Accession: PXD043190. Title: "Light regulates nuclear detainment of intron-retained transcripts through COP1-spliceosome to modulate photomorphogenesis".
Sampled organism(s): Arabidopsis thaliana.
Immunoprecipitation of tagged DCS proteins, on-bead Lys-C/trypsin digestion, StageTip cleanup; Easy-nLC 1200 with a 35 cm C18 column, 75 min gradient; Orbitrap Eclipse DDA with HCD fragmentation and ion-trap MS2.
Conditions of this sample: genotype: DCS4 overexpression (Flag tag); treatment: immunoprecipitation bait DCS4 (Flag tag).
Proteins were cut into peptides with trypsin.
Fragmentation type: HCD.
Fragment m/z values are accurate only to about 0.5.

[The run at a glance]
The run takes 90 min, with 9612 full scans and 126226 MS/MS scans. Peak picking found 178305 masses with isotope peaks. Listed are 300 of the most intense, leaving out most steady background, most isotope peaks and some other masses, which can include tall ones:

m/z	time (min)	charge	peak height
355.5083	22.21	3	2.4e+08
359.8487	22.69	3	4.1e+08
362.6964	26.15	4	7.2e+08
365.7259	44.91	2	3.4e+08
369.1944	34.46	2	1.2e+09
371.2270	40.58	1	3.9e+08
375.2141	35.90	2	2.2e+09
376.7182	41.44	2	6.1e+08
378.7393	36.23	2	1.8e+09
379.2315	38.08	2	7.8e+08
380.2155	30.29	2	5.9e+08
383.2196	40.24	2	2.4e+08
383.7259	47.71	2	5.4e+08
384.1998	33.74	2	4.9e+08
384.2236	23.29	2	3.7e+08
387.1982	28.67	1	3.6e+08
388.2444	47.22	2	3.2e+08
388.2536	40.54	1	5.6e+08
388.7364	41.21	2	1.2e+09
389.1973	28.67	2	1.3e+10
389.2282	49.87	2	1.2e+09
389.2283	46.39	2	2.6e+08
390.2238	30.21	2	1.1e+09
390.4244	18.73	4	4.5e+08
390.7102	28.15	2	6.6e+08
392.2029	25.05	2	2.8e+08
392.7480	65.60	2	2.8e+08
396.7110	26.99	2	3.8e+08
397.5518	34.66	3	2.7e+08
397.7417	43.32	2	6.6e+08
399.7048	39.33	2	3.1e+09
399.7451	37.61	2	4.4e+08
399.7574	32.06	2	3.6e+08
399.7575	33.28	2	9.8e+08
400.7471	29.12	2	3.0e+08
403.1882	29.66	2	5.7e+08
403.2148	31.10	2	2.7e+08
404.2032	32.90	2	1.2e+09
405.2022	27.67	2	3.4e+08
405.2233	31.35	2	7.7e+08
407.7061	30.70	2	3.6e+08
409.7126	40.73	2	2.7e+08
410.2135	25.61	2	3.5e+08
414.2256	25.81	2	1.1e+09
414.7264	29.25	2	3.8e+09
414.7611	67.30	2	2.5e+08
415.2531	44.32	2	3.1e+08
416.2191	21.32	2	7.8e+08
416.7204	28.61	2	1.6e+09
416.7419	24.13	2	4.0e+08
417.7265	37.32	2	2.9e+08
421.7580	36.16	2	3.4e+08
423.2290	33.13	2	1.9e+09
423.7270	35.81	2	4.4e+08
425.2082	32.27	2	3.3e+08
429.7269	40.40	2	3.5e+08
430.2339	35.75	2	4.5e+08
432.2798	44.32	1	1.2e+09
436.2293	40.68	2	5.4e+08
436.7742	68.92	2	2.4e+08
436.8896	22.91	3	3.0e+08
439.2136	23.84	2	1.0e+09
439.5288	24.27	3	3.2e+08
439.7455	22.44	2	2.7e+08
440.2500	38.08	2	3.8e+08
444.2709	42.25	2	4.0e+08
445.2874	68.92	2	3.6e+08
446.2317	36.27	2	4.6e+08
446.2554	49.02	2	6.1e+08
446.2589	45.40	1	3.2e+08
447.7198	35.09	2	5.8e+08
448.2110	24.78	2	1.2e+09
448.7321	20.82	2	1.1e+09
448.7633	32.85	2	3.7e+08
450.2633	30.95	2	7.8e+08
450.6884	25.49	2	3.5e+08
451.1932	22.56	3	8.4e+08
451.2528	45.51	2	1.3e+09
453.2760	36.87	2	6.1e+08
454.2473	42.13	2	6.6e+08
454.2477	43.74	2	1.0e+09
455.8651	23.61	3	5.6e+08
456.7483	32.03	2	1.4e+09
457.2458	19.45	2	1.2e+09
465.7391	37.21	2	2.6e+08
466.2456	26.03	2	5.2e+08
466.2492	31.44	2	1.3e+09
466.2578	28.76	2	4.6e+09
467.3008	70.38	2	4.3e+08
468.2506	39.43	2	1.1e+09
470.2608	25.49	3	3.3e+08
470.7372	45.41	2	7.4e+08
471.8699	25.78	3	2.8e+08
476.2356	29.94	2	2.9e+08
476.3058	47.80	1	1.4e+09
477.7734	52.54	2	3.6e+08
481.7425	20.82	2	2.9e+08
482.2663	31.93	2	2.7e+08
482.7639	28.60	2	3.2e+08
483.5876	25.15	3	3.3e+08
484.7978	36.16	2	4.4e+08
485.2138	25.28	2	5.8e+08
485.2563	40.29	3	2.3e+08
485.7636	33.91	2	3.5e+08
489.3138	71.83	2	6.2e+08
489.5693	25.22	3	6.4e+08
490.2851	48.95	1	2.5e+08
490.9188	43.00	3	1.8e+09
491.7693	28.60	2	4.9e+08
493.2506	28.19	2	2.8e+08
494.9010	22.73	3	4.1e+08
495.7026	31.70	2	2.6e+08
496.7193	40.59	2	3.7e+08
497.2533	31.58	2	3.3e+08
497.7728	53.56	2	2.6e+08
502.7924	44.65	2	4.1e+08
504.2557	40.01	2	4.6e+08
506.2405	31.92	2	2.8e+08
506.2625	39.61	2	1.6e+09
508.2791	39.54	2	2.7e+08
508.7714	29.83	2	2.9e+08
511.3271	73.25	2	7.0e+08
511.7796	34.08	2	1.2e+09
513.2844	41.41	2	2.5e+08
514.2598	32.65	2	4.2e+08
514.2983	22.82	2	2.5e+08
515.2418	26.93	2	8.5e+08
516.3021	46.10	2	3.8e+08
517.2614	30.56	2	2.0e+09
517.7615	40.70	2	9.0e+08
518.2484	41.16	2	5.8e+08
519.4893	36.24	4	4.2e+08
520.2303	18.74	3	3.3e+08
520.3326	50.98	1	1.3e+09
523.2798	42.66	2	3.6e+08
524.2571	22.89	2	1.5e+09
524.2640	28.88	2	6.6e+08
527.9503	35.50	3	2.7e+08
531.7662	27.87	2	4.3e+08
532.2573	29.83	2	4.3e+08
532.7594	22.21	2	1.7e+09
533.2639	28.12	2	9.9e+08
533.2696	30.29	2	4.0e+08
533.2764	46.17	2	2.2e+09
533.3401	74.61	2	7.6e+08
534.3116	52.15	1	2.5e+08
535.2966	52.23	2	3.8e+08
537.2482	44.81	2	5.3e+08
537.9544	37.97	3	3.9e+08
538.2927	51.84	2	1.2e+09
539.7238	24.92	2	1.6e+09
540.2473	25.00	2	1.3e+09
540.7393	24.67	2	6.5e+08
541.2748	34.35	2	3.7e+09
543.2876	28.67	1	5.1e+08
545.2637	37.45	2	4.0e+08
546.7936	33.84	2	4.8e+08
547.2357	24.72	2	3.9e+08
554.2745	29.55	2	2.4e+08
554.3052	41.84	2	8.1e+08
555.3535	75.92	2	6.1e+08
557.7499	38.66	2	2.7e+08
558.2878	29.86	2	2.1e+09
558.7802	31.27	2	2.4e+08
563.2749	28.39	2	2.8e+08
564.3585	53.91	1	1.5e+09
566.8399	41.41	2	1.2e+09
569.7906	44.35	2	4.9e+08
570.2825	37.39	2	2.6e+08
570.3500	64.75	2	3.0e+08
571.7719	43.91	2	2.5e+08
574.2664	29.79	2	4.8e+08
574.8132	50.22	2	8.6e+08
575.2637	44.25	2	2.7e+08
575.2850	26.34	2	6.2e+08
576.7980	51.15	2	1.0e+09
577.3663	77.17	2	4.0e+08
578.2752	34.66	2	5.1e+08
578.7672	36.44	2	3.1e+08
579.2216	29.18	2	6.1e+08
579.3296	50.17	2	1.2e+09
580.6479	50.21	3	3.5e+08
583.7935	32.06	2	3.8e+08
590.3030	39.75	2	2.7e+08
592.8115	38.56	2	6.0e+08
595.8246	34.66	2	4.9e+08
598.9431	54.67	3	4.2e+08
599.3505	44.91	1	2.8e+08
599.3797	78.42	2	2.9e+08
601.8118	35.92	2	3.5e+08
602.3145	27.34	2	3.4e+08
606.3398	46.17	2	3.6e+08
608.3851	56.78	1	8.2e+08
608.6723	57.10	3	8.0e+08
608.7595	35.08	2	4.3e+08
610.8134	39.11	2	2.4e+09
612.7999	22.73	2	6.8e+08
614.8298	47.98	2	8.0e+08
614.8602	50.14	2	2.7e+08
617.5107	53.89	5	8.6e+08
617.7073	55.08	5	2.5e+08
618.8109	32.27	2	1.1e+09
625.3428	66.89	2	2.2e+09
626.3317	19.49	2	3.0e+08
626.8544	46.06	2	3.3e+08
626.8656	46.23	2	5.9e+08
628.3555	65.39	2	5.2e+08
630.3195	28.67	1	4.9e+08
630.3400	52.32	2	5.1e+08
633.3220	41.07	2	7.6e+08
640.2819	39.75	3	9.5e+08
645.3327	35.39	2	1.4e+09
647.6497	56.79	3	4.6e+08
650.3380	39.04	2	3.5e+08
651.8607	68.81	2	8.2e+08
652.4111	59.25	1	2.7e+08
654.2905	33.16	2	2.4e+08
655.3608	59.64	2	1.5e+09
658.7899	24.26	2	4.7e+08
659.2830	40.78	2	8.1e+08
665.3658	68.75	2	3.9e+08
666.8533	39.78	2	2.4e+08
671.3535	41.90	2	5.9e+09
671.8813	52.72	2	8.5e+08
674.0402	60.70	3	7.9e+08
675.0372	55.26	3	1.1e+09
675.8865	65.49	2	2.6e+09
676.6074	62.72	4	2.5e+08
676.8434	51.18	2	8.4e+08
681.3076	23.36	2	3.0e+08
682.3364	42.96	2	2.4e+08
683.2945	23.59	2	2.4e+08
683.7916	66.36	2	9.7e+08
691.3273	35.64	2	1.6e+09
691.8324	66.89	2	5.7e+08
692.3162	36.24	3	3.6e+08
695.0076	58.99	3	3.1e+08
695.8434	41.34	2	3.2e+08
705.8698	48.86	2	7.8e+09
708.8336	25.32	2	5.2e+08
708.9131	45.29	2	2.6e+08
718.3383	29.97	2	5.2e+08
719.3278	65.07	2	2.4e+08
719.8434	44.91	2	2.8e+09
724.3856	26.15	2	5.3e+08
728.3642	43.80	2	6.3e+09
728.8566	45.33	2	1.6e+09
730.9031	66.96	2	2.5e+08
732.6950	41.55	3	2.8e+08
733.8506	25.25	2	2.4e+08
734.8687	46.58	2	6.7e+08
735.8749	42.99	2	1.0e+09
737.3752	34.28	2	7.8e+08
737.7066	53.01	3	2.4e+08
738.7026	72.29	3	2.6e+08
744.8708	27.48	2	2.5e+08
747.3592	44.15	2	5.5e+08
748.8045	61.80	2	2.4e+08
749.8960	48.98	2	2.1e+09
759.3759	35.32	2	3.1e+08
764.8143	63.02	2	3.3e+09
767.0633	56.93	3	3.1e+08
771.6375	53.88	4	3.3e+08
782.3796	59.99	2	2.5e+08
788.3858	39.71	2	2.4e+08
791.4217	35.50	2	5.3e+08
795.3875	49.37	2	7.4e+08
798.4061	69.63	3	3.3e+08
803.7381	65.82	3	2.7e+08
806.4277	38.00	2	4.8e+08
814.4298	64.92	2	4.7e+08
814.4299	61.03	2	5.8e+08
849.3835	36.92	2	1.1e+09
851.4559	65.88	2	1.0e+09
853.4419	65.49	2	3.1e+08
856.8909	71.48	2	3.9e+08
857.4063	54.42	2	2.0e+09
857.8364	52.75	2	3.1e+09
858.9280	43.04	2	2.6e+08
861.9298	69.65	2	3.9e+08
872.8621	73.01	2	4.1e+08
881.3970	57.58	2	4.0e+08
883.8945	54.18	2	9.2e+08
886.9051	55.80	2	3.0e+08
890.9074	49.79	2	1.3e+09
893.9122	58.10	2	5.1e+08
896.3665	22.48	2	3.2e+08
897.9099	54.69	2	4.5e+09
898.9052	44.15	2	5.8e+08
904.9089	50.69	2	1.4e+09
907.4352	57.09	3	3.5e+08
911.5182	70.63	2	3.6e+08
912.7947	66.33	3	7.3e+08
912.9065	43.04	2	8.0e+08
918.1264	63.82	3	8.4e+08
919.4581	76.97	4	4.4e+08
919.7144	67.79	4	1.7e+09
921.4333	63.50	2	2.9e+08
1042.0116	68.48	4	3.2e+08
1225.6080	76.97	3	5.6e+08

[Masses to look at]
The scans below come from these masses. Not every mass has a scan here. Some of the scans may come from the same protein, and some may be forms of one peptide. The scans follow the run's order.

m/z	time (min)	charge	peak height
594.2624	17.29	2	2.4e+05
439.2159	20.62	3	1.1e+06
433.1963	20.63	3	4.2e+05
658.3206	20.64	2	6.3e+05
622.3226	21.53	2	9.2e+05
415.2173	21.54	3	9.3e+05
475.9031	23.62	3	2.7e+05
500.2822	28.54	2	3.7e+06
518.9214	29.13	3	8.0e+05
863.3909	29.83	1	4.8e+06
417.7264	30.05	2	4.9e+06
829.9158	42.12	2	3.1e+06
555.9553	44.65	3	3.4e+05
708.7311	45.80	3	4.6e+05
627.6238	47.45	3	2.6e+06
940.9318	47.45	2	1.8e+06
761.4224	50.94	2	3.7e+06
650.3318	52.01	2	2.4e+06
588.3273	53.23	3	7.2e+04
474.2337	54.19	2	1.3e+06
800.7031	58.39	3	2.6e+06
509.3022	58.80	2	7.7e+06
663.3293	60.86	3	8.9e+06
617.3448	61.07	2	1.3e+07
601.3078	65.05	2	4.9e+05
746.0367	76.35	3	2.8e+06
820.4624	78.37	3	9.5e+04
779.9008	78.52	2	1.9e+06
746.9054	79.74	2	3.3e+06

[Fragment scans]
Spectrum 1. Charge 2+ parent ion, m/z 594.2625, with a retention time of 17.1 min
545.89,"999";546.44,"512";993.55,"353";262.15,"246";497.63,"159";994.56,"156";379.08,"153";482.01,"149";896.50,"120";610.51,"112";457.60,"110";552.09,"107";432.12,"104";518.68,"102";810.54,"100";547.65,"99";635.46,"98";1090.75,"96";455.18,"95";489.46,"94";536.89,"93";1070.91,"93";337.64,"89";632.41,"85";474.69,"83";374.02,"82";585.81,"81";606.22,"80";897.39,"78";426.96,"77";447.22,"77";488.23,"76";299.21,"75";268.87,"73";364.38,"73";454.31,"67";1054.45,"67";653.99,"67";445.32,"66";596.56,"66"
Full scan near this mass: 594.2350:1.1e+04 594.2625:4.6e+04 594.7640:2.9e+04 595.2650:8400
Possible identities:
1. PPPSSSGSGGDDK (0.99)
Identified fragments: y2 at 262.15 | b4 at 379.08 | y11++ at 497.63 | y12++ at 545.89 | b7 at 610.51 | y7 at 635.46 | y10 at 896.50 | y10 M+1 at 897.39 | y11 at 993.55 | y11 M+1 at 994.56 | y12 at 1090.75

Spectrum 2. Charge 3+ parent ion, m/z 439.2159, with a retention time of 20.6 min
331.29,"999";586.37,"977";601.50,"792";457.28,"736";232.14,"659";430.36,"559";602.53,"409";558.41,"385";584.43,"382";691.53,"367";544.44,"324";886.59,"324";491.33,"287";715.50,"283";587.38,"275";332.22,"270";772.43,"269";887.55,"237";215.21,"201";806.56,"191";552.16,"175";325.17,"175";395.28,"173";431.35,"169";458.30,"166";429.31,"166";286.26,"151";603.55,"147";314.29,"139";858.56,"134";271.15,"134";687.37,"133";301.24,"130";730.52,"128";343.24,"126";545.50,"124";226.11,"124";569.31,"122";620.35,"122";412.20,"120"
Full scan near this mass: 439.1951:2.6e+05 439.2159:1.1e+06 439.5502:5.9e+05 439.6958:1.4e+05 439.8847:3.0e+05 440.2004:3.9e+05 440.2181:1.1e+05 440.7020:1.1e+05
Possible identities:
1. REGNEEGNVVGR (0.99)
Identified fragments: y2-NH3 at 215.21 | y2 at 232.14 | b2 at 286.26 | y6++ at 301.24 | y3-NH3 at 314.29 | b3-H2O at 325.17 | y3 at 331.29 | b3 at 343.24 | a4 at 429.31 | y4 at 430.36 | y4 M+1 at 431.35 | b4 at 457.28 | b4 M+1 at 458.30 | y5 at 544.44 | y5 M+1 at 545.50 | a5 at 558.41 | b5-NH3 at 569.31 | b5 at 586.37 | b5 M+1 at 587.38 | y6 at 601.50 | y6 M+1 at 602.53 | b6 at 715.50 | y7 at 730.52 | b7 at 772.43 | b8 at 886.59 | b8 M+1 at 887.55

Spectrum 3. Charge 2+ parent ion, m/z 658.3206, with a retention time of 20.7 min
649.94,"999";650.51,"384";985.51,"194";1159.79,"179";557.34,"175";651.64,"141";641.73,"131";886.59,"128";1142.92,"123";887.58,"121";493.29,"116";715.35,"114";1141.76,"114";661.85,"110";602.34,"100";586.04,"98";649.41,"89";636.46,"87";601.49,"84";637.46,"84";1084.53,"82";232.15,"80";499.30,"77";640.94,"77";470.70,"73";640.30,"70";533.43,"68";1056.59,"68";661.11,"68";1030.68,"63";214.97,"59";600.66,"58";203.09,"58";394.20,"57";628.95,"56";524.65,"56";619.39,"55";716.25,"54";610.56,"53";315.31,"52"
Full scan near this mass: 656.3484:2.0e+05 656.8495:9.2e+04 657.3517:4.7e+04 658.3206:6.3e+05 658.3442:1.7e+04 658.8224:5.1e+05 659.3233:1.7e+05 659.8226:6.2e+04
The same neutral mass as scan 2, in a different charge state and at about the same time. The peaks in common include scan 2's b5, b6, b8, y2 and y6.
Possible identities:
1. REGNEEGNVVGR (0.99)
Identified fragments: y2 at 232.15 | a3 at 315.31 | b9++ at 493.29 | b5 at 586.04 | y6 at 601.49 | precursor-H2O++ at 649.41 | b6 at 715.35 | b6 M+1 at 716.25 | b8 at 886.59 | b9 at 985.51 | y10 at 1030.68 | a10 at 1056.59 | b10 at 1084.53 | b11 at 1141.76 | y11 at 1159.79

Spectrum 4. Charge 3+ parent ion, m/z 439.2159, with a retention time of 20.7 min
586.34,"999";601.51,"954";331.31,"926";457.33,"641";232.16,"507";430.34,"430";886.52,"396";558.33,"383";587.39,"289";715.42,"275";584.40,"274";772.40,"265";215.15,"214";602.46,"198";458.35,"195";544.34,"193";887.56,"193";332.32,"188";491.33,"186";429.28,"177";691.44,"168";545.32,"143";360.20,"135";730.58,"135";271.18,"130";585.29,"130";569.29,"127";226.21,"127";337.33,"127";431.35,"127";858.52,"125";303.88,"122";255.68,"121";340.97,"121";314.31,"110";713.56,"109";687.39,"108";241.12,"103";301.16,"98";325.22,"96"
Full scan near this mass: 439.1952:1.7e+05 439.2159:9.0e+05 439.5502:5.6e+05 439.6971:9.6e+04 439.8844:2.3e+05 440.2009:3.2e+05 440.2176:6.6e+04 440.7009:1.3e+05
Same precursor as scan 2 and at about the same time. Recurring here: that scan's b8, y2, y3, y4, y5, y6, y6++ and y7.
Possible identities:
1. REGNEEGNVVGR (0.99)
Identified fragments: y2 at 232.16 | y6++ at 301.16 | y3-NH3 at 314.31 | b3-H2O at 325.22 | y3 at 331.31 | a4 at 429.28 | y4 at 430.34 | y4 M+1 at 431.35 | b4 at 457.33 | b4 M+1 at 458.35 | y5 at 544.34 | a5 at 558.33 | b5-NH3 at 569.29 | y6-NH3 at 584.40 | y6-NH3 M+1 at 585.29 | b5 at 586.34 | b5 M+1 at 587.39 | y6 at 601.51 | y6 M+1 at 602.46 | b6 at 715.42 | y7 at 730.58 | b7 at 772.40 | b8 at 886.52 | b8 M+1 at 887.56

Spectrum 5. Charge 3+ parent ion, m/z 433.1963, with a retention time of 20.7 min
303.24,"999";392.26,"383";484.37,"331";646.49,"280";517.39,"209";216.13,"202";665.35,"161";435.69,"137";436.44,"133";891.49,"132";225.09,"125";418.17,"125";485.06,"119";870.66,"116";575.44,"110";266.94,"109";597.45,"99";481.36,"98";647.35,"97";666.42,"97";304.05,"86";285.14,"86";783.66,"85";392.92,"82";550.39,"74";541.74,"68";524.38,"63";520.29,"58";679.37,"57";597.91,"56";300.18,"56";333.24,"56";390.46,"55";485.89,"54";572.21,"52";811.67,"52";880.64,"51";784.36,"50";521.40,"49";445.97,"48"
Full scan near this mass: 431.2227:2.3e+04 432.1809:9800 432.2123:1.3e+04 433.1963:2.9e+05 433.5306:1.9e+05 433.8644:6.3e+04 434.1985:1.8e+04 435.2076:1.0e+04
Possible identities:
1. SQDPSHEVDQR (0.99)
Identified fragments: b2 at 216.13 | y2-H2O or y7-H2O+++ at 285.14 | y2 at 303.24 | y6++ at 392.26 | y3 at 418.17 | y7++ at 435.69 | y8++ at 484.37 | y4 at 517.39 | y9++ at 541.74 | y5 at 646.49 | y5 M+1 at 647.35 | y6 at 783.66 | y7 at 870.66 | b8 at 880.64

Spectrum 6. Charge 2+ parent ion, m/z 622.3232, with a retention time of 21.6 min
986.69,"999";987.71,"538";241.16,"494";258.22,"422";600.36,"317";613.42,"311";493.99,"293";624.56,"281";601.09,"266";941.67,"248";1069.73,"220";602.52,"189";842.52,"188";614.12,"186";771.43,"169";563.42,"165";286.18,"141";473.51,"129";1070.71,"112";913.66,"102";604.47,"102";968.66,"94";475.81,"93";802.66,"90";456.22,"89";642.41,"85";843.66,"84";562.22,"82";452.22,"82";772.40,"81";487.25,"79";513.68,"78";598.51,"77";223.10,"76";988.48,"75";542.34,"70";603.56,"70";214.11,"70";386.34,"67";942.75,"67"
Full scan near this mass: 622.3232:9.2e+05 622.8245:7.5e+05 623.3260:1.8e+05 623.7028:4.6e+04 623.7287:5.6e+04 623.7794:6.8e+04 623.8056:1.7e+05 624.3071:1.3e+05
Possible identities:
1. TRPSAEEAVQR (0.99)
Identified fragments: b2 at 258.22 | b7++ at 386.34 | y4 at 473.51 | y9++ at 493.99 | y5 at 602.52 | y5 M+1 at 603.56 | precursor-H2O++ at 613.42 | b6-H2O at 624.56 | b6 at 642.41 | b7 at 771.43 | b7 M+1 at 772.40 | y7 at 802.66 | b8 at 842.52 | b8 M+1 at 843.66 | a9 at 913.66 | b9 at 941.67 | b9 M+1 at 942.75 | y9-H2O at 968.66 | y9 at 986.69 | y9 M+1 at 987.71 | b10 at 1069.73 | b10 M+1 at 1070.71

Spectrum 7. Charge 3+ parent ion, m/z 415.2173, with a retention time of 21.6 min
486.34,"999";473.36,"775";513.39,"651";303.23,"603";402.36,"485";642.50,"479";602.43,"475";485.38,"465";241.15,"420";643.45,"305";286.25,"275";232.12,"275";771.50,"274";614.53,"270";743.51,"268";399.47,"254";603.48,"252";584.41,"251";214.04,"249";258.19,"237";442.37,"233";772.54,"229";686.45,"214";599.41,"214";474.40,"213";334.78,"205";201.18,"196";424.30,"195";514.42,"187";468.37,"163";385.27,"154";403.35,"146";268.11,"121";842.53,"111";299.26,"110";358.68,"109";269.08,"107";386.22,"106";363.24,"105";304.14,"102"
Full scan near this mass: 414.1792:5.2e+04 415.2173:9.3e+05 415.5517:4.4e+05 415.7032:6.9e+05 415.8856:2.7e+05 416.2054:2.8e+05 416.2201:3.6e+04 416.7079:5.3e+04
Same neutral mass as scan 6, at another charge and at about the same time. Shared peaks include scan 6's b2, b6, b7, b8, y4 and y5.
Possible identities:
1. TRPSAEEAVQR (0.99)
Identified fragments: b2 at 258.19 | y2-NH3 at 286.25 | y2 at 303.23 | y3-NH3 at 385.27 | y3 at 402.36 | y3 M+1 at 403.35 | b4-H2O at 424.30 | b4 at 442.37 | y4 at 473.36 | y4 M+1 at 474.40 | b5 at 513.39 | b5 M+1 at 514.42 | y5-H2O at 584.41 | y5 at 602.43 | b6 at 642.50 | b7 at 771.50 | b8 at 842.53

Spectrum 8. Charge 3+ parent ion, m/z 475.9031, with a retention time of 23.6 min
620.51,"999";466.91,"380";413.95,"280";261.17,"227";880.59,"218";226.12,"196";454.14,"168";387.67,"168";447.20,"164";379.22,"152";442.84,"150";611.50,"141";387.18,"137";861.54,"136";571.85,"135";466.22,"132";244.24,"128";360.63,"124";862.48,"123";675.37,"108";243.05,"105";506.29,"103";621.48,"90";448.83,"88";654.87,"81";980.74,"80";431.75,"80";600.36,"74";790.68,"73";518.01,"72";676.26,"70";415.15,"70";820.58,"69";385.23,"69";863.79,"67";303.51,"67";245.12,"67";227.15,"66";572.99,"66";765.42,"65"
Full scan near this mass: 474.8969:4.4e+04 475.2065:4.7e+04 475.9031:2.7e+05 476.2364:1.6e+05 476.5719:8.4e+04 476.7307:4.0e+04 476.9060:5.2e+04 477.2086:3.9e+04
Possible identities:
1. VSPGSHADEVSVNK (0.99)
Identified fragments: y2-NH3 at 244.24 | y2 at 261.17 | y12+++ at 413.95 | y4 at 447.20 | y11++ at 571.85 | y12-H2O++ at 611.50 | y12++ at 620.51 | y13-H2O++ at 654.87 | y6 at 675.37 | y7 at 790.68 | y8 at 861.54 | b9 at 880.59

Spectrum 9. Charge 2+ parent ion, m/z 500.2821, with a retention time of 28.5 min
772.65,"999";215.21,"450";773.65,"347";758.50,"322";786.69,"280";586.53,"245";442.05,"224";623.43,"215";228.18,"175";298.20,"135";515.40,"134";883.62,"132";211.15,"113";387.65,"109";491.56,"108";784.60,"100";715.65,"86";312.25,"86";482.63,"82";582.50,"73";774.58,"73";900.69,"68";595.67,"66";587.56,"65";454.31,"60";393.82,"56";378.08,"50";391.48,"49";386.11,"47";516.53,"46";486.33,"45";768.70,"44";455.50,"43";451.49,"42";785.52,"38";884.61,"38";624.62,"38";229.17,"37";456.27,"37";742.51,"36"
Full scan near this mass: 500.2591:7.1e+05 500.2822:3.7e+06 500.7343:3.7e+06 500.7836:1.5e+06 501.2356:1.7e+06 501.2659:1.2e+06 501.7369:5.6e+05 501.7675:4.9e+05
Possible identities:
1. VQGEAGAVIR (0.99)
Identified fragments: b2-NH3 at 211.15 | b2 at 228.18 | y3 at 387.65 | y9-H2O++ at 442.05 | precursor-H2O++ at 491.56 | y5 at 515.40 | y5 M+1 at 516.53 | y6 at 586.53 | y6 M+1 at 587.56 | y7 at 715.65 | y8 at 772.65 | y8 M+1 at 773.65 | y9-NH3 at 883.62 | y9-NH3 M+1 at 884.61 | y9 at 900.69

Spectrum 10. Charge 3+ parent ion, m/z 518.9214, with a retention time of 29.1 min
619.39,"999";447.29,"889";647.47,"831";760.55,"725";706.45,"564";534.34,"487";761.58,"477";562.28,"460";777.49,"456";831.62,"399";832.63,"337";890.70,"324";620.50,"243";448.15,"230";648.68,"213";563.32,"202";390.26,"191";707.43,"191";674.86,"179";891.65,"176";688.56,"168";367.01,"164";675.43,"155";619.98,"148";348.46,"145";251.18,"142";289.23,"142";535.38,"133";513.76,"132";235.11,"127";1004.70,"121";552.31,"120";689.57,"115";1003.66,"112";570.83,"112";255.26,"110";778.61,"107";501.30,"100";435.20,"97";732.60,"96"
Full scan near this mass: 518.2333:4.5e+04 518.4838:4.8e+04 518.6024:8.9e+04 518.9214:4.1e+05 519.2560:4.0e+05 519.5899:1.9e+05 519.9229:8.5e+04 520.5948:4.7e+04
Possible identities:
1. ETSPHILASGDGTNR (0.99)
Identified fragments: y2 at 289.23 | y3 at 390.26 | y4 at 447.29 | y4 M+1 at 448.15 | b5-H2O at 534.34 | b5-H2O M+1 at 535.38 | b5 at 552.31 | y5 at 562.28 | y5 M+1 at 563.32 | y11++ at 570.83 | y6 at 619.39 | b6-H2O at 647.47 | y7 at 706.45 | y7 M+1 at 707.43 | y8 at 777.49 | y8 M+1 at 778.61 | y9 at 890.70 | y9 M+1 at 891.65 | y10 at 1003.66

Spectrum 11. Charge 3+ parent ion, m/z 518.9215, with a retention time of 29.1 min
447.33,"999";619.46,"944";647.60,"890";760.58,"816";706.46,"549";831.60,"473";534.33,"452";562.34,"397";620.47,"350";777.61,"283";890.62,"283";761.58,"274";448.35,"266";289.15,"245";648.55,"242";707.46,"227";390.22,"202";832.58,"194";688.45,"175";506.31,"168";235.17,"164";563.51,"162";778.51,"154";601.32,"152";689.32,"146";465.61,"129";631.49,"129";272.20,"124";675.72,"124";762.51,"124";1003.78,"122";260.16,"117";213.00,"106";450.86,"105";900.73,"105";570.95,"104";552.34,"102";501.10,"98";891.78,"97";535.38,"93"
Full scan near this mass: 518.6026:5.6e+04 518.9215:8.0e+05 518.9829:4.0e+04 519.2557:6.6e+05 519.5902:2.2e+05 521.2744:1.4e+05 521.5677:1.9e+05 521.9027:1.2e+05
The same precursor as scan 10 and at about the same time. Recurring here: scan 10's y3, y4, y5, y7, y8, y9, y10 and y11++.
Possible identities:
1. ETSPHILASGDGTNR (0.99)
Identified fragments: y2-NH3 at 272.20 | y2 at 289.15 | y3 at 390.22 | y4 at 447.33 | y4 M+1 at 448.35 | b5-H2O at 534.33 | b5-H2O M+1 at 535.38 | b5 at 552.34 | y5 at 562.34 | y5 M+1 at 563.51 | y11++ at 570.95 | y6-H2O at 601.32 | y6 or y12++ at 619.46 | y7 at 706.46 | y7 M+1 at 707.46 | y8 at 777.61 | y9 at 890.62 | y9 M+1 at 891.78 | y10 at 1003.78

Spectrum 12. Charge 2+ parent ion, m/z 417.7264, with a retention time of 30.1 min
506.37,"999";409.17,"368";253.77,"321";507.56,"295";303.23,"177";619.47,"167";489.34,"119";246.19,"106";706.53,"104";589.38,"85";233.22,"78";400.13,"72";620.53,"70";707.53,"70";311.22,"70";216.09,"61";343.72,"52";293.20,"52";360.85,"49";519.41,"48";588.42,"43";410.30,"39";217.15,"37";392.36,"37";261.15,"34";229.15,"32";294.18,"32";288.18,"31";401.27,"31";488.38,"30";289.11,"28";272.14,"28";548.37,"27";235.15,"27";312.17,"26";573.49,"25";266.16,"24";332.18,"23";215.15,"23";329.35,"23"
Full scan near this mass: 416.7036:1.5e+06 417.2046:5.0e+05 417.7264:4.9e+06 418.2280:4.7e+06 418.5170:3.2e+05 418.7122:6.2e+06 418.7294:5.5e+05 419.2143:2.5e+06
Possible identities:
1. QSIPYAR (0.99)
Identified fragments: b2 at 216.09 | y2 at 246.19 | y4++ at 253.77 | b3-H2O at 311.22 | b3 at 329.35 | y3-NH3 at 392.36 | y4-H2O at 488.38 | y4-NH3 at 489.34 | y4 at 506.37 | y4 M+1 at 507.56 | b5 at 589.38 | y5 at 619.47 | y5 M+1 at 620.53 | y6 at 706.53

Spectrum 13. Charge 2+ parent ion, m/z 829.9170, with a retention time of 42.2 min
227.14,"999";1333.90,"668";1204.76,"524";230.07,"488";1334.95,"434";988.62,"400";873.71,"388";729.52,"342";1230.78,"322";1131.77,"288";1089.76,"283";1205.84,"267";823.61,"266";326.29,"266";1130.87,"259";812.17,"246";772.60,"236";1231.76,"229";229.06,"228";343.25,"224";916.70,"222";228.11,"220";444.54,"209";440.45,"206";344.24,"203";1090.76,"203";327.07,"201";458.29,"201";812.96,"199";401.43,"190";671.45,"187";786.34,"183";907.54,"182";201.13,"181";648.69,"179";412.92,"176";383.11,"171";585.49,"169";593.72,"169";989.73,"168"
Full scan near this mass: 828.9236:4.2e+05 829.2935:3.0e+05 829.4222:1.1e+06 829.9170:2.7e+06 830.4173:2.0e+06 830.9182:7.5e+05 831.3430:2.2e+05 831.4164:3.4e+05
Possible identities:
1. LIVEDTDTSRPNDIA (0.99)
Identified fragments: b2 at 227.14 | b3 at 326.29 | b6 at 671.45 | y7 at 772.60 | y8 at 873.71 | y9 at 988.62 | y9 M+1 at 989.73 | y10 at 1089.76 | y10 M+1 at 1090.76 | b10 at 1130.87 | y11 at 1204.76 | y11 M+1 at 1205.84 | y12 at 1333.90 | y12 M+1 at 1334.95

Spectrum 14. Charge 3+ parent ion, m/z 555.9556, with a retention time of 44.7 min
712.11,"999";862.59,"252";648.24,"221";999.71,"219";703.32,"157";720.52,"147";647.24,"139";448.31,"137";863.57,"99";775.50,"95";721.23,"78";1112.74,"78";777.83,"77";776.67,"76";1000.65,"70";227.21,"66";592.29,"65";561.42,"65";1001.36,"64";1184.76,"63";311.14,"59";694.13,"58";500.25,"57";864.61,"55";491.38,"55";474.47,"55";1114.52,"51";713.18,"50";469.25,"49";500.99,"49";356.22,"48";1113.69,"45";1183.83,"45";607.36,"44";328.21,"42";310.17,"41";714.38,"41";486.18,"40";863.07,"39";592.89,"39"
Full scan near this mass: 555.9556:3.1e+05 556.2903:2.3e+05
Possible identities:
1. LIQQAIHSGWRPME (0.99)
Identified fragments: b2 at 227.21 | y8-H2O++ at 491.38 | y11-NH3++ at 648.24 | y12++ at 720.52 | y6 at 775.50 | y7 at 862.59 | y8 at 999.71 | y8 M+1 at 1000.65 | y9 at 1112.74 | y9 M+1 at 1113.69 | y10 at 1183.83

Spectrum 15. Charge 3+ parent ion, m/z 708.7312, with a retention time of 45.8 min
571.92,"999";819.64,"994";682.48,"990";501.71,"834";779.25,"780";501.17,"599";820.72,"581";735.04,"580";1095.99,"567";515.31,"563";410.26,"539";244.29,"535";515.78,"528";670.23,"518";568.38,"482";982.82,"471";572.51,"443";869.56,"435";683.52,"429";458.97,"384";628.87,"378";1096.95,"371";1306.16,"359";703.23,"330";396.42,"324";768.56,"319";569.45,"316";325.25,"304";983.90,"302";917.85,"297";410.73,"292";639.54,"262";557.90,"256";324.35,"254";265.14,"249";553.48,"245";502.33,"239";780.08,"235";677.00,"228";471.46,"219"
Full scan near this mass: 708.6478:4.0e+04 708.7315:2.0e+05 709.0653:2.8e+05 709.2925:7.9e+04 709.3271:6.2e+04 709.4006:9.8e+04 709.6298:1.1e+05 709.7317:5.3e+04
Possible identities:
1. RVAPEEHPILLTEAPLNPK (0.99)
Identified fragments: y2 at 244.29 | b8++ at 458.97 | y4 at 471.46 | b9++ at 515.31 | b5 at 553.48 | y5 at 568.38 | b10++ at 571.92 | y6 at 639.54 | b6 at 682.48 | b6 M+1 at 683.52 | precursor-H2O+++ at 703.23 | y7 at 768.56 | b14++ at 779.25 | b7 at 819.64 | b7 M+1 at 820.72 | y8 at 869.56 | y9 at 982.82 | y9 M+1 at 983.90 | y10 at 1095.99 | y10 M+1 at 1096.95 | y12 at 1306.16

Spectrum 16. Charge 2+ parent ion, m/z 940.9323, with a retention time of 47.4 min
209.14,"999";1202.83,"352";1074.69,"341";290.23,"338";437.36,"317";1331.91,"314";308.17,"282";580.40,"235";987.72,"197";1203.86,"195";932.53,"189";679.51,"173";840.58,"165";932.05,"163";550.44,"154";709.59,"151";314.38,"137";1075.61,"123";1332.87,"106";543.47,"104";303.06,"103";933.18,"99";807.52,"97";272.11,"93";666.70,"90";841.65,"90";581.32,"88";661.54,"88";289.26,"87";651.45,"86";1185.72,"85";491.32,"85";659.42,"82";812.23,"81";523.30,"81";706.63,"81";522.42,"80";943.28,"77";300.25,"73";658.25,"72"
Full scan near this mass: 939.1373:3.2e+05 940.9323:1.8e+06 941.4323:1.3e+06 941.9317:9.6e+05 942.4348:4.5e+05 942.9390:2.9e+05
Possible identities:
1. HAVELEQSFMEGAYNR (0.99)
Identified fragments: b2 at 209.14 | y2 at 289.26 | b3-H2O at 290.23 | b3 at 308.17 | b4 at 437.36 | a5 at 522.42 | y4 at 523.30 | b5 at 550.44 | y5 at 580.40 | y5 M+1 at 581.32 | a6 or b11++ at 651.45 | y11-NH3++ at 658.25 | b6-H2O at 661.54 | y11++ at 666.70 | b6 at 679.51 | y6 at 709.59 | b7 at 807.52 | y7 at 840.58 | y7 M+1 at 841.65 | precursor-H2O++ at 932.05 | y8 at 987.72 | y9 at 1074.69 | y9 M+1 at 1075.61 | y10-NH3 at 1185.72 | y10 at 1202.83 | y10 M+1 at 1203.86 | y11 at 1331.91 | y11 M+1 at 1332.87

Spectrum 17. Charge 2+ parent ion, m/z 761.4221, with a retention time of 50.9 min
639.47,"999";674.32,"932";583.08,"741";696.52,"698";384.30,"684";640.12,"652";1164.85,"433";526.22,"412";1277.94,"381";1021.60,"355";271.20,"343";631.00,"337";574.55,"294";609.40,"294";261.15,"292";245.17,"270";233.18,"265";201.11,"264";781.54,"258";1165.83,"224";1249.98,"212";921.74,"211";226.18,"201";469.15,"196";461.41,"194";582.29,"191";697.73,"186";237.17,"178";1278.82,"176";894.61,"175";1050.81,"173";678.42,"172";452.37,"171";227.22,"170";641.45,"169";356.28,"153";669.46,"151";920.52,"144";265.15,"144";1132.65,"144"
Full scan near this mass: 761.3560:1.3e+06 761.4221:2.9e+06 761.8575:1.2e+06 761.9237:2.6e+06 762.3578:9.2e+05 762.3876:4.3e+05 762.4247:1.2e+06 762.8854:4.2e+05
Possible identities:
1. NRIPQSPQENLIL (0.99)
Identified fragments: y2 at 245.17 | b2 at 271.20 | a3 at 356.28 | b3 at 384.30 | b8++ at 461.41 | b9++ at 526.22 | b10++ at 583.08 | b5 at 609.40 | b11++ at 639.47 | b6-H2O at 678.42 | b6 at 696.52 | b8 at 921.74 | b9 at 1050.81 | b10 at 1164.85 | b10 M+1 at 1165.83 | b11 at 1277.94 | b11 M+1 at 1278.82

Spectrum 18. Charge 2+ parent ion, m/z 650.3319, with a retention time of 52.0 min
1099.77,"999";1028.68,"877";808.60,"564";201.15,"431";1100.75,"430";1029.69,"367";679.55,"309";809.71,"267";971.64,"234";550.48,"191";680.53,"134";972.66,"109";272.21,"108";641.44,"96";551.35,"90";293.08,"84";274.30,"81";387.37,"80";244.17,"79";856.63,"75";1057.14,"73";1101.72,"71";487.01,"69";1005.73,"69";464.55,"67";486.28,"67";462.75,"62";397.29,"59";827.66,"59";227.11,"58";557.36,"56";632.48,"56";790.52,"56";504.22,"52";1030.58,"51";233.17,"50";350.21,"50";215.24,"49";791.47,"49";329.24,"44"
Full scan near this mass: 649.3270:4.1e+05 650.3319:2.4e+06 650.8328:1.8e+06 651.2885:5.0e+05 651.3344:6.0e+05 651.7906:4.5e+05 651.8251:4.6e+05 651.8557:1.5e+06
Possible identities:
1. SLAGYEEYIVR (0.99)
Identified fragments: b2 at 201.15 | a3 at 244.17 | b3 at 272.21 | y2 at 274.30 | b4 at 329.24 | y3 at 387.37 | y4 at 550.48 | y4 M+1 at 551.35 | precursor-H2O++ at 641.44 | y5 at 679.55 | y5 M+1 at 680.53 | y6-H2O at 790.52 | y6 at 808.60 | y6 M+1 at 809.71 | y7 at 971.64 | y7 M+1 at 972.66 | y8 at 1028.68 | y8 M+1 at 1029.69 | y9 at 1099.77 | y9 M+1 at 1100.75

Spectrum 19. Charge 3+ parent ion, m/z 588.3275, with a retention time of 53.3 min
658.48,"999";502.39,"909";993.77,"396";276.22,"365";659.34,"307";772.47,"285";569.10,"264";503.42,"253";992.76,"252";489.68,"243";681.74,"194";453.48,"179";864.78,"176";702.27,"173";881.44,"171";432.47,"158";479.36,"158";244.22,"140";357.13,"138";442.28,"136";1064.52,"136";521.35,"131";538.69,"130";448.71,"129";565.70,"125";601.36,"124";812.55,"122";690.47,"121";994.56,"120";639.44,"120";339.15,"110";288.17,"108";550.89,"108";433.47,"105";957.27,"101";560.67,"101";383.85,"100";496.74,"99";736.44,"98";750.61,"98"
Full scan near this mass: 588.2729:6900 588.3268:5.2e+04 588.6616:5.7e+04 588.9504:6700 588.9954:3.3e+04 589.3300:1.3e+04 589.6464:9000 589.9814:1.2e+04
Possible identities:
1. STVLHVLNQIGVPEEK (0.98)
Identified fragments: y2 at 276.22 | b3 at 288.17 | y4 at 502.39 | y4 M+1 at 503.42 | y5 at 601.36 | y6 at 658.48 | y6 M+1 at 659.34 | b7 at 750.61 | b8 at 864.78 | b9 at 992.76

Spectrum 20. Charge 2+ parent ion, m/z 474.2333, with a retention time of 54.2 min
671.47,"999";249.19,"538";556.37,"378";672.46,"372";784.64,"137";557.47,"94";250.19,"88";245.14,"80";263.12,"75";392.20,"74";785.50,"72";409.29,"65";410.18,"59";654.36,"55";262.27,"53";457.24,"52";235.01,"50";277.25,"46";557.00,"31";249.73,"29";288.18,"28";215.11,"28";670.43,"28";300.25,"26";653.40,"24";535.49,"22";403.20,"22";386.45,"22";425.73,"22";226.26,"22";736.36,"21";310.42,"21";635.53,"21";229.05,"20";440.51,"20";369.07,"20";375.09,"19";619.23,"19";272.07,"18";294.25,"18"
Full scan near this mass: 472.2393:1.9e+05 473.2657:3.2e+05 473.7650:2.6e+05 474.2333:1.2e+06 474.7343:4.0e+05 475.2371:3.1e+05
Possible identities:
1. YIDFFSR (0.99)
Identified fragments: y2-NH3 at 245.14 | a2 at 249.19 | y2 at 262.27 | b2 at 277.25 | y3 at 409.29 | y4 at 556.37 | y5-H2O at 653.40 | y5-NH3 at 654.36 | y5 at 671.47 | y5 M+1 at 672.46 | y6 at 784.64 | y6 M+1 at 785.50

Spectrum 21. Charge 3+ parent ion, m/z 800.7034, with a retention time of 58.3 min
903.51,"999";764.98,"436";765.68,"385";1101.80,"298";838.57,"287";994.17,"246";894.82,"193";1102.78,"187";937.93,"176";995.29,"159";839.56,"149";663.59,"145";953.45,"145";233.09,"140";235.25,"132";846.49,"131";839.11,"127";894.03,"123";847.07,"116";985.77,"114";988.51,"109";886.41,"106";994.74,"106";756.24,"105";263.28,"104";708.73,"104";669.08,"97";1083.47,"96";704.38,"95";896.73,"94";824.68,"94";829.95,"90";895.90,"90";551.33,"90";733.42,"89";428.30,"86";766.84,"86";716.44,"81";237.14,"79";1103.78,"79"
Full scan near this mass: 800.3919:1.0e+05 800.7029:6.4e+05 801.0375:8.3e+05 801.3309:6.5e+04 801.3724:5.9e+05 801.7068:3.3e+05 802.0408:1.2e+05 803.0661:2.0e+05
Possible identities:
1. LPDSFRPSSNPGTGDFEVTYVD (0.90)
Identified fragments: y2 at 233.09 | b10++ at 551.33 | b6 at 716.44 | b15++ at 764.98 | b16++ at 838.57 | b17-H2O++ at 894.03 | b19-H2O++ or y18++ at 994.17 | b10-H2O at 1083.47

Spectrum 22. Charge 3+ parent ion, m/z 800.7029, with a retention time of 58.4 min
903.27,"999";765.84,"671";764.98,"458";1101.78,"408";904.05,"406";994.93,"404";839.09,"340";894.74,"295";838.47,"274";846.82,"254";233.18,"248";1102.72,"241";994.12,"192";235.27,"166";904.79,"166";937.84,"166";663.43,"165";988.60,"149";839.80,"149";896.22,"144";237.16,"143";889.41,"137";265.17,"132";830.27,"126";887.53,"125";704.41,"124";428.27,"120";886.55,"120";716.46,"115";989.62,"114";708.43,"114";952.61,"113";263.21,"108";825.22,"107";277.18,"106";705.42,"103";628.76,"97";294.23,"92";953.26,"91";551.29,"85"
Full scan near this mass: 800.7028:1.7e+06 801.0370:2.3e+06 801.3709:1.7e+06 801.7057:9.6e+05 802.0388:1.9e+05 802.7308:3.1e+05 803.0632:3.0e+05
The same precursor as scan 21 and at about the same time. The peaks in common include that scan's b6, b10++, b15++, b16++ and y2.
Possible identities:
1. LPDSFRPSSNPGTGDFEVTYVD (0.90)
Identified fragments: y2 at 233.18 | b10++ at 551.29 | b12++ at 628.76 | b6 at 716.46 | b15++ at 764.98 | b16++ at 838.47 | b17++ at 903.27 | b18++ at 952.61 | y18++ at 994.93 | b10 at 1101.78 | b10 M+1 at 1102.72

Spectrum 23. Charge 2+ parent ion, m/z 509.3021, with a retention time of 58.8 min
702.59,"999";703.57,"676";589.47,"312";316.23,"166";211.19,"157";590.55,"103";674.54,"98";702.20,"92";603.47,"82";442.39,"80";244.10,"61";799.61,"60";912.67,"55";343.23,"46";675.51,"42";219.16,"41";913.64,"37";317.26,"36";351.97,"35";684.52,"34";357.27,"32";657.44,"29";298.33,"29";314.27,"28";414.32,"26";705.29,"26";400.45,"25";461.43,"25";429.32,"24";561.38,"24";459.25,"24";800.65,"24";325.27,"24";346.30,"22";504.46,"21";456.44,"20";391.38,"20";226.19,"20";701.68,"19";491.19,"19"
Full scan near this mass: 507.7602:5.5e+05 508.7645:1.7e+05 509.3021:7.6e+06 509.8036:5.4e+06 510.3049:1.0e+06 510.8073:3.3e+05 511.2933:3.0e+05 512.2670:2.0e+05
Possible identities:
1. KDVVFLPIS (0.99)
Identified fragments: y2 at 219.16 | b2-H2O at 226.19 | b2 at 244.10 | y3-H2O at 298.33 | y3 at 316.23 | b3-H2O at 325.27 | b3 at 343.23 | y4 at 429.32 | b4 at 442.39 | b5 at 589.47 | b5 M+1 at 590.55 | y6-H2O at 657.44 | a6 at 674.54 | b6-H2O at 684.52 | b6 at 702.59 | b7 at 799.61 | b7 M+1 at 800.65 | b8 at 912.67 | b8 M+1 at 913.64

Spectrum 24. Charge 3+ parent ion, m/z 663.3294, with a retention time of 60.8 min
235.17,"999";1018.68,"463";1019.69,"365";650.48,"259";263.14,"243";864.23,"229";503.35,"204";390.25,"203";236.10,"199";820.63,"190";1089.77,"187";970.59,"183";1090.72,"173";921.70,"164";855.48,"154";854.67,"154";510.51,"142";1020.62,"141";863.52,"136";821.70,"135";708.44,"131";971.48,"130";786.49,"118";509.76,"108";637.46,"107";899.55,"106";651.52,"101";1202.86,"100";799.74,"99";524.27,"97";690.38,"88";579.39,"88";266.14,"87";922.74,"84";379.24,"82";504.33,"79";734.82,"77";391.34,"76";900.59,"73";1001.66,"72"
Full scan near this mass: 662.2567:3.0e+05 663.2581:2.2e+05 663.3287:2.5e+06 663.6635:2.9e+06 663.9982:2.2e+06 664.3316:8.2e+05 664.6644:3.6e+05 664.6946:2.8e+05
Possible identities:
1. DFEEAGHLAPTGLFLGGEK (0.99)
Identified fragments: a2 at 235.17 | b2 at 263.14 | y4 at 390.25 | y4 M+1 at 391.34 | y5 or b4-H2O at 503.35 | y10++ at 509.76 | y6 at 650.48 | y6 M+1 at 651.52 | b7 at 786.49 | y8 at 820.63 | y17-H2O++ at 854.67 | y17++ at 863.52 | b8 at 899.55 | b8 M+1 at 900.59 | y9 or b18++ at 921.70 | b9 at 970.59 | b9 M+1 at 971.48 | y10-NH3 at 1001.66 | y10 at 1018.68 | y10 M+1 at 1019.69 | y11 at 1089.77 | y12 at 1202.86

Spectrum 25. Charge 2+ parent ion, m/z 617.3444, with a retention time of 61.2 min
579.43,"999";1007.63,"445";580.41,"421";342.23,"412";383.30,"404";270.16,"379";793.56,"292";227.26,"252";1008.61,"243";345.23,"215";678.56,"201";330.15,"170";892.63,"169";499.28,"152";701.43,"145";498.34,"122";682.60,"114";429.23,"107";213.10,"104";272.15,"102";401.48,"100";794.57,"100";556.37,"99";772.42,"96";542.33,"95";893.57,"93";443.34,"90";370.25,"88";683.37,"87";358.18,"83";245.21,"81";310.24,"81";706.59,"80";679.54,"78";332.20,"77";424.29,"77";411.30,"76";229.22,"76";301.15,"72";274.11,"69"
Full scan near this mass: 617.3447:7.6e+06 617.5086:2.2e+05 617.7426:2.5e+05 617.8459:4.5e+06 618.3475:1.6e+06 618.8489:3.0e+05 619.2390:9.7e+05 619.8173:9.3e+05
Possible identities:
1. LIDVDVPVIGGH (0.99)
Identified fragments: y2 at 213.10 | b2 at 227.26 | y3 at 270.16 | b3 at 342.23 | y4 at 383.30 | b4-NH3 at 424.29 | b5 at 556.37 | y6 at 579.43 | y6 M+1 at 580.41 | y7 at 678.56 | y7 M+1 at 679.54 | y8 at 793.56 | y8 M+1 at 794.57 | y9 at 892.63 | y9 M+1 at 893.57 | y10 at 1007.63 | y10 M+1 at 1008.61

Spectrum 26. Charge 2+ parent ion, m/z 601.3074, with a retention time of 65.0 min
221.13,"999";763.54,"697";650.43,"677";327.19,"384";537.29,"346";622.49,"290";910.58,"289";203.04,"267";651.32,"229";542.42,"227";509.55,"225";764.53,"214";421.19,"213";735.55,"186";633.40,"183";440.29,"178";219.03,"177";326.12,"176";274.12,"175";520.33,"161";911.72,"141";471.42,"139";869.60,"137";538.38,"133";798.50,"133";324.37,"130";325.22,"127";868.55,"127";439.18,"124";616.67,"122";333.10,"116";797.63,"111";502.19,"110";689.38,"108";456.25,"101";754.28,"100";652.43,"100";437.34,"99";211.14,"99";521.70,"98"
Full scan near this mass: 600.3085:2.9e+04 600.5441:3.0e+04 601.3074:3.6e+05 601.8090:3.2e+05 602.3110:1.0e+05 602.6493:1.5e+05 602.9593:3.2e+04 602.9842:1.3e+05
Possible identities:
1. LPDNPIIFASD (0.99)
Identified fragments: b2 at 211.14 | y2 at 221.13 | b3 at 326.12 | y4-H2O at 421.19 | y4 at 439.18 | b4 at 440.29 | b5-NH3 at 520.33 | b5 at 537.29 | b5 M+1 at 538.38 | b6-NH3 at 633.40 | b6 at 650.43 | b6 M+1 at 651.32 | a7 at 735.55 | b7 at 763.54 | b7 M+1 at 764.53 | b8 at 910.58 | b8 M+1 at 911.72

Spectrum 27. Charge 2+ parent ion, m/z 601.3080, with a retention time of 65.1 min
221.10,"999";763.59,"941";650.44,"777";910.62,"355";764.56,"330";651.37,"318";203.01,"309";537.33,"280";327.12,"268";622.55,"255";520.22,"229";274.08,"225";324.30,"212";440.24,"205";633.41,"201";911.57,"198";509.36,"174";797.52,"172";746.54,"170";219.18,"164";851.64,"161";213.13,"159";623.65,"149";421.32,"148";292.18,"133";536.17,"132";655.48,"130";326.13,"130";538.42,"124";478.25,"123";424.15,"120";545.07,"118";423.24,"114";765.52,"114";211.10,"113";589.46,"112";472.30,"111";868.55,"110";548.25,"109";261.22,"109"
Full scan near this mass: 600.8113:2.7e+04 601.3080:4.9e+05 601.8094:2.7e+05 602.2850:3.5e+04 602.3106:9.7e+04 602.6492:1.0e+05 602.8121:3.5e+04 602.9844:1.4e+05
The same precursor as scan 26 and at about the same time. Shared peaks include scan 26's b2, b3, b4, b5, b6, b7, b8 and y2.
Possible identities:
1. LPDNPIIFASD (0.99)
Identified fragments: b2 at 211.10 | y2 at 221.10 | y3 at 292.18 | b3 at 326.13 | b4-NH3 at 423.24 | b4 at 440.24 | a5 at 509.36 | b5-NH3 at 520.22 | b5 at 537.33 | b5 M+1 at 538.42 | b6-NH3 at 633.41 | b6 at 650.44 | b6 M+1 at 651.37 | b7-NH3 at 746.54 | b7 at 763.59 | b7 M+1 at 764.56 | b8 at 910.62 | b8 M+1 at 911.57

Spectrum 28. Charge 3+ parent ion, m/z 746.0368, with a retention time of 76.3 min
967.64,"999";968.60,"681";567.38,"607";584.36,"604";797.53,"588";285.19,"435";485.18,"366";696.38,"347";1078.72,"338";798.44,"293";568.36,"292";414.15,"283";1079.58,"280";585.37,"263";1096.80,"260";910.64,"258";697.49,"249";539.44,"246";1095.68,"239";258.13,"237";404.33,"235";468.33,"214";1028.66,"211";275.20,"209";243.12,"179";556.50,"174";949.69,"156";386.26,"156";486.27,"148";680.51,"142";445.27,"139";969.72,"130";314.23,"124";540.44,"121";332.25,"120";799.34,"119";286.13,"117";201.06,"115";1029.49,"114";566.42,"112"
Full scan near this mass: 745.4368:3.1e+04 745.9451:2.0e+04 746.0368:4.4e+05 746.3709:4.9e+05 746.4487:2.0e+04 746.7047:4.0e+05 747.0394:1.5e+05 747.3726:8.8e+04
Possible identities:
1. NGLEAVIESDLQGLTEYEQK (0.99)
Identified fragments: y2 at 275.20 | b3 at 285.19 | y3-H2O or a4 at 386.26 | y3 at 404.33 | b4 at 414.15 | b5-NH3 at 468.33 | b5 at 485.18 | b5 M+1 at 486.27 | a6 at 556.50 | b6-H2O at 566.42 | y4 at 567.38 | y4 M+1 at 568.36 | b6 at 584.36 | b6 M+1 at 585.37 | b7-NH3 at 680.51 | y5 at 696.38 | y6 at 797.53 | y6 M+1 at 798.44 | y7 at 910.64 | y8 at 967.64 | y8 M+1 at 968.60 | b10 at 1028.66 | b10 M+1 at 1029.49 | y9 at 1095.68

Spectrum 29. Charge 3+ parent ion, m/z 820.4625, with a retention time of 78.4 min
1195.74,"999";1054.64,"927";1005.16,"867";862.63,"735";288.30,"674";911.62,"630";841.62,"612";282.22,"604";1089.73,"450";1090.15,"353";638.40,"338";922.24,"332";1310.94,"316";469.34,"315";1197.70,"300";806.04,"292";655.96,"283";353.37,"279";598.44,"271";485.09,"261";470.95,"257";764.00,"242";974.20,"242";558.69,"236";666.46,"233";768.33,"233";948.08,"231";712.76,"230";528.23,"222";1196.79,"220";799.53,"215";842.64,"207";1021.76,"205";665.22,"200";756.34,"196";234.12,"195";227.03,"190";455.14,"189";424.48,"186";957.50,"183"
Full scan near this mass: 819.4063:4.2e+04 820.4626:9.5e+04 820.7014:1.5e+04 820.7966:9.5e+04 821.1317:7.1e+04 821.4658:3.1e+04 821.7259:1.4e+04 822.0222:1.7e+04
Possible identities:
1. APLAVDAVLSVIDPEKPEIVDLR (0.90)
Identified fragments: b3 at 282.22 | y2 at 288.30 | b4 at 353.37 | b10++ or y12-H2O+++ at 469.34 | y5-NH3 or y10++ at 598.44 | b7 at 638.40 | y11++ at 655.96 | y12++ at 712.76 | y7 at 841.62 | y7 M+1 at 842.64 | y16++ at 911.62 | y20++ at 1089.73 | y10 at 1195.74 | y10 M+1 at 1196.79 | y11 at 1310.94

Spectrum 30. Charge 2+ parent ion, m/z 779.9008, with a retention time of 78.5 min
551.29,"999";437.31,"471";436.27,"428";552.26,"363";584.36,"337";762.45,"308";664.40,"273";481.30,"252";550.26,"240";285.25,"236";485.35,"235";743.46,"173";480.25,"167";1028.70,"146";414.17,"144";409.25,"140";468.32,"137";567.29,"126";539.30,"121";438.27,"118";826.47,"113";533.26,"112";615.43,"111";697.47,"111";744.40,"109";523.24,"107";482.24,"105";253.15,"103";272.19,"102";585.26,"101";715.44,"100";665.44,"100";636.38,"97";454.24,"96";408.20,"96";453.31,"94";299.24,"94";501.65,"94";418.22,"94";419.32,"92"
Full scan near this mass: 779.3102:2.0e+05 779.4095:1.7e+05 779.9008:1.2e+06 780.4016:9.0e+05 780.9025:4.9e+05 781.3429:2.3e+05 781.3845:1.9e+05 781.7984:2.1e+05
Against scan 28, this peptide measures about 677.30 Da lighter. Shared peaks include that scan's b3, b4, b5, b6 and b10. Moved by the same mass: that scan's y9 to 418.22 (y4 here).
Possible identities:
1. NGLEAVIESDLQGLT (0.99)
Identified fragments: y3-H2O at 272.19 | b3 at 285.25 | b4 at 414.17 | y4 at 418.22 | b5-NH3 at 468.32 | b5 at 485.35 | b6-NH3 at 567.29 | b6 at 584.36 | b6 M+1 at 585.26 | b7 at 697.47 | y7-H2O at 715.44 | b8 at 826.47 | b10 at 1028.70

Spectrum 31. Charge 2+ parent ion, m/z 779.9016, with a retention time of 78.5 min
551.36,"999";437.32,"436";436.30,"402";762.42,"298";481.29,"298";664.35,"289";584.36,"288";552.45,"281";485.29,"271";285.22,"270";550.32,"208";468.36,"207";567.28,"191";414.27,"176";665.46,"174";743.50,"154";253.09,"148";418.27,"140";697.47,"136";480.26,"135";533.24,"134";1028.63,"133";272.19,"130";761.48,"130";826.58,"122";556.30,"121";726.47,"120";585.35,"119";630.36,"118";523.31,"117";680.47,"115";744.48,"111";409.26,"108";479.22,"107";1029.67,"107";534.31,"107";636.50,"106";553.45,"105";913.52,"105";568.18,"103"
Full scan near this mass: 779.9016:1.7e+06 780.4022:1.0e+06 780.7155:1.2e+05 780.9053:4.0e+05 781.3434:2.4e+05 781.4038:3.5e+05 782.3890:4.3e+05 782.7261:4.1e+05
The same precursor as scan 30 and at about the same time. The peaks in common include that scan's b3, b4, b5, b6, b7, b8, b10 and y4.
Possible identities:
1. NGLEAVIESDLQGLT (0.99)
Identified fragments: y3-H2O at 272.19 | b3 at 285.22 | b4 at 414.27 | y4 at 418.27 | b5-NH3 at 468.36 | b5 at 485.29 | a6 at 556.30 | b6-NH3 at 567.28 | b6 at 584.36 | b6 M+1 at 585.35 | b7-NH3 at 680.47 | b7 at 697.47 | b8 at 826.58 | b9 at 913.52 | b10 at 1028.63 | b10 M+1 at 1029.67

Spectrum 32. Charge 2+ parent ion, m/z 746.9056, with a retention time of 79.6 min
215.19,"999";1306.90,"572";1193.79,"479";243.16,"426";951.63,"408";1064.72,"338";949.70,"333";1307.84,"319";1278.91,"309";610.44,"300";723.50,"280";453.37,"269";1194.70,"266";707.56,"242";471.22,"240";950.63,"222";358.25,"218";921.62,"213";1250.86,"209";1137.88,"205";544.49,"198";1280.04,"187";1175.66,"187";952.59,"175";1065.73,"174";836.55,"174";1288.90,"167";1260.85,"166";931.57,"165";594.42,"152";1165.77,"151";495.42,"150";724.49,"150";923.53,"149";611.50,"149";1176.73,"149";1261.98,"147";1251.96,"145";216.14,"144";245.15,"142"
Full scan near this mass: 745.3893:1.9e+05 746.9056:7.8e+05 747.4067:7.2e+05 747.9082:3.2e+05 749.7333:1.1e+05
Possible identities:
1. EILDLLDHPFLPA (0.98)
Identified fragments: a2 at 215.19 | b2 at 243.16 | b4-H2O at 453.37 | y5 at 544.49 | a8 at 921.62 | b8-H2O at 931.57 | b8 at 949.70 | b8 M+1 at 950.63 | y10 at 1137.88 | a10 at 1165.77 | b10 at 1193.79 | b10 M+1 at 1194.70 | y11 at 1250.86 | y11 M+1 at 1251.96 | a11 at 1278.91 | b11-H2O at 1288.90 | b11 at 1306.90 | b11 M+1 at 1307.84

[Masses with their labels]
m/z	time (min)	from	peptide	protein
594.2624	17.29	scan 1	PPPSSSGSGGDDK	PAP6
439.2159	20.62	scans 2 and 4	REGNEEGNVVGR	HCF164
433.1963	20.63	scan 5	SQDPSHEVDQR	ASG2
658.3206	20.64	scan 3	REGNEEGNVVGR	HCF164
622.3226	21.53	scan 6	TRPSAEEAVQR	RBP47B'
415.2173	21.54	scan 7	TRPSAEEAVQR	RBP47B'
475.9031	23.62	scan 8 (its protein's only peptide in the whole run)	VSPGSHADEVSVNK	AEL1 (rests on one peptide)
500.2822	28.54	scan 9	VQGEAGAVIR	PRF2
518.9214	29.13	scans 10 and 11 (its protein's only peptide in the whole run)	ETSPHILASGDGTNR	hypothetical protein (A0A7G2E8E7) (rests on one peptide)
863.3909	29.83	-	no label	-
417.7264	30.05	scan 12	QSIPYAR	HCF164
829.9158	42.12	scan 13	LIVEDTDTSRPNDIA	VPS33
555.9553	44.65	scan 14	LIQQAIHSGWRPME	VPS33
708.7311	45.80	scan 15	RVAPEEHPILLTEAPLNPK	ACT1
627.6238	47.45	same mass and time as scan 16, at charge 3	HAVELEQSFMEGAYNR	RPN12A (or a close relative)
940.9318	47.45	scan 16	HAVELEQSFMEGAYNR	RPN12A (or a close relative)
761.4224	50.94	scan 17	NRIPQSPQENLIL	RPN12A
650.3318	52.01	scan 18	SLAGYEEYIVR	At3g58610
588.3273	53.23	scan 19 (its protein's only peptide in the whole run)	STVLHVLNQIGVPEEK	At3g49725 (rests on one peptide)
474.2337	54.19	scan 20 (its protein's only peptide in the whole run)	YIDFFSR	ESD4 (rests on one peptide)
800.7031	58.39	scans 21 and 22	LPDSFRPSSNPGTGDFEVTYVD	PAP6
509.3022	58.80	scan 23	KDVVFLPIS	T10O22.4 (Q9LM39)
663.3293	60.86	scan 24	DFEEAGHLAPTGLFLGGEK	PRF2
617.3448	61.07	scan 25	LIDVDVPVIGGH	At3g47520
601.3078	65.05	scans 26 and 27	LPDNPIIFASD	PHOT1 (or a close relative)
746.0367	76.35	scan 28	NGLEAVIESDLQGLTEYEQK	At3g47520
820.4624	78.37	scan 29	APLAVDAVLSVIDPEKPEIVDLR	CCT4
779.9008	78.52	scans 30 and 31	NGLEAVIESDLQGLT	At3g47520
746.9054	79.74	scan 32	EILDLLDHPFLPA	PHOT1

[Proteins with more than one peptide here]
- Scans 1, 21 and 22: 2 peptides of Plastid-lipid-associated protein 6, chloroplastic (PAP6, Q9LW57). These scans cover residues 70-82 and 244-265 of its 284 residues.
- Scans 2, 3, 4 and 12: 2 peptides of Thioredoxin-like protein HCF164, chloroplastic (HCF164, O23166). These scans cover residues 203-214 and 232-238 of its 261 residues.
- Scans 9 and 24: 2 peptides of Profilin-2 (PRF2, Q42418). These scans cover residues 53-71 and 75-84 of its 131 residues.
- Scans 13 and 14: 2 peptides of Vacuolar protein-sorting-associated protein 33 homolog (VPS33, Q94KJ7). These scans cover residues 459-473 and 486-499 of its 592 residues.
- Scans 16 and 17: 2 peptides of 26S proteasome non-ATPase regulatory subunit 8 homolog A (RPN12A, Q9SGW3). These scans cover residues 97-109 and 144-159 of its 267 residues. 1 of the peptides could also come from a close relative.
- Scans 25, 28, 30 and 31: 3 peptides of Malate dehydrogenase, chloroplastic (At3g47520, Q9SN86). These scans cover residues 247-258 and 355-374 of its 403 residues.
- Scans 26, 27 and 32: 2 peptides of Phototropin-1 (PHOT1, O48963). These scans cover residues 484-494 and 713-725 of its 996 residues. 1 of the peptides could also come from a close relative.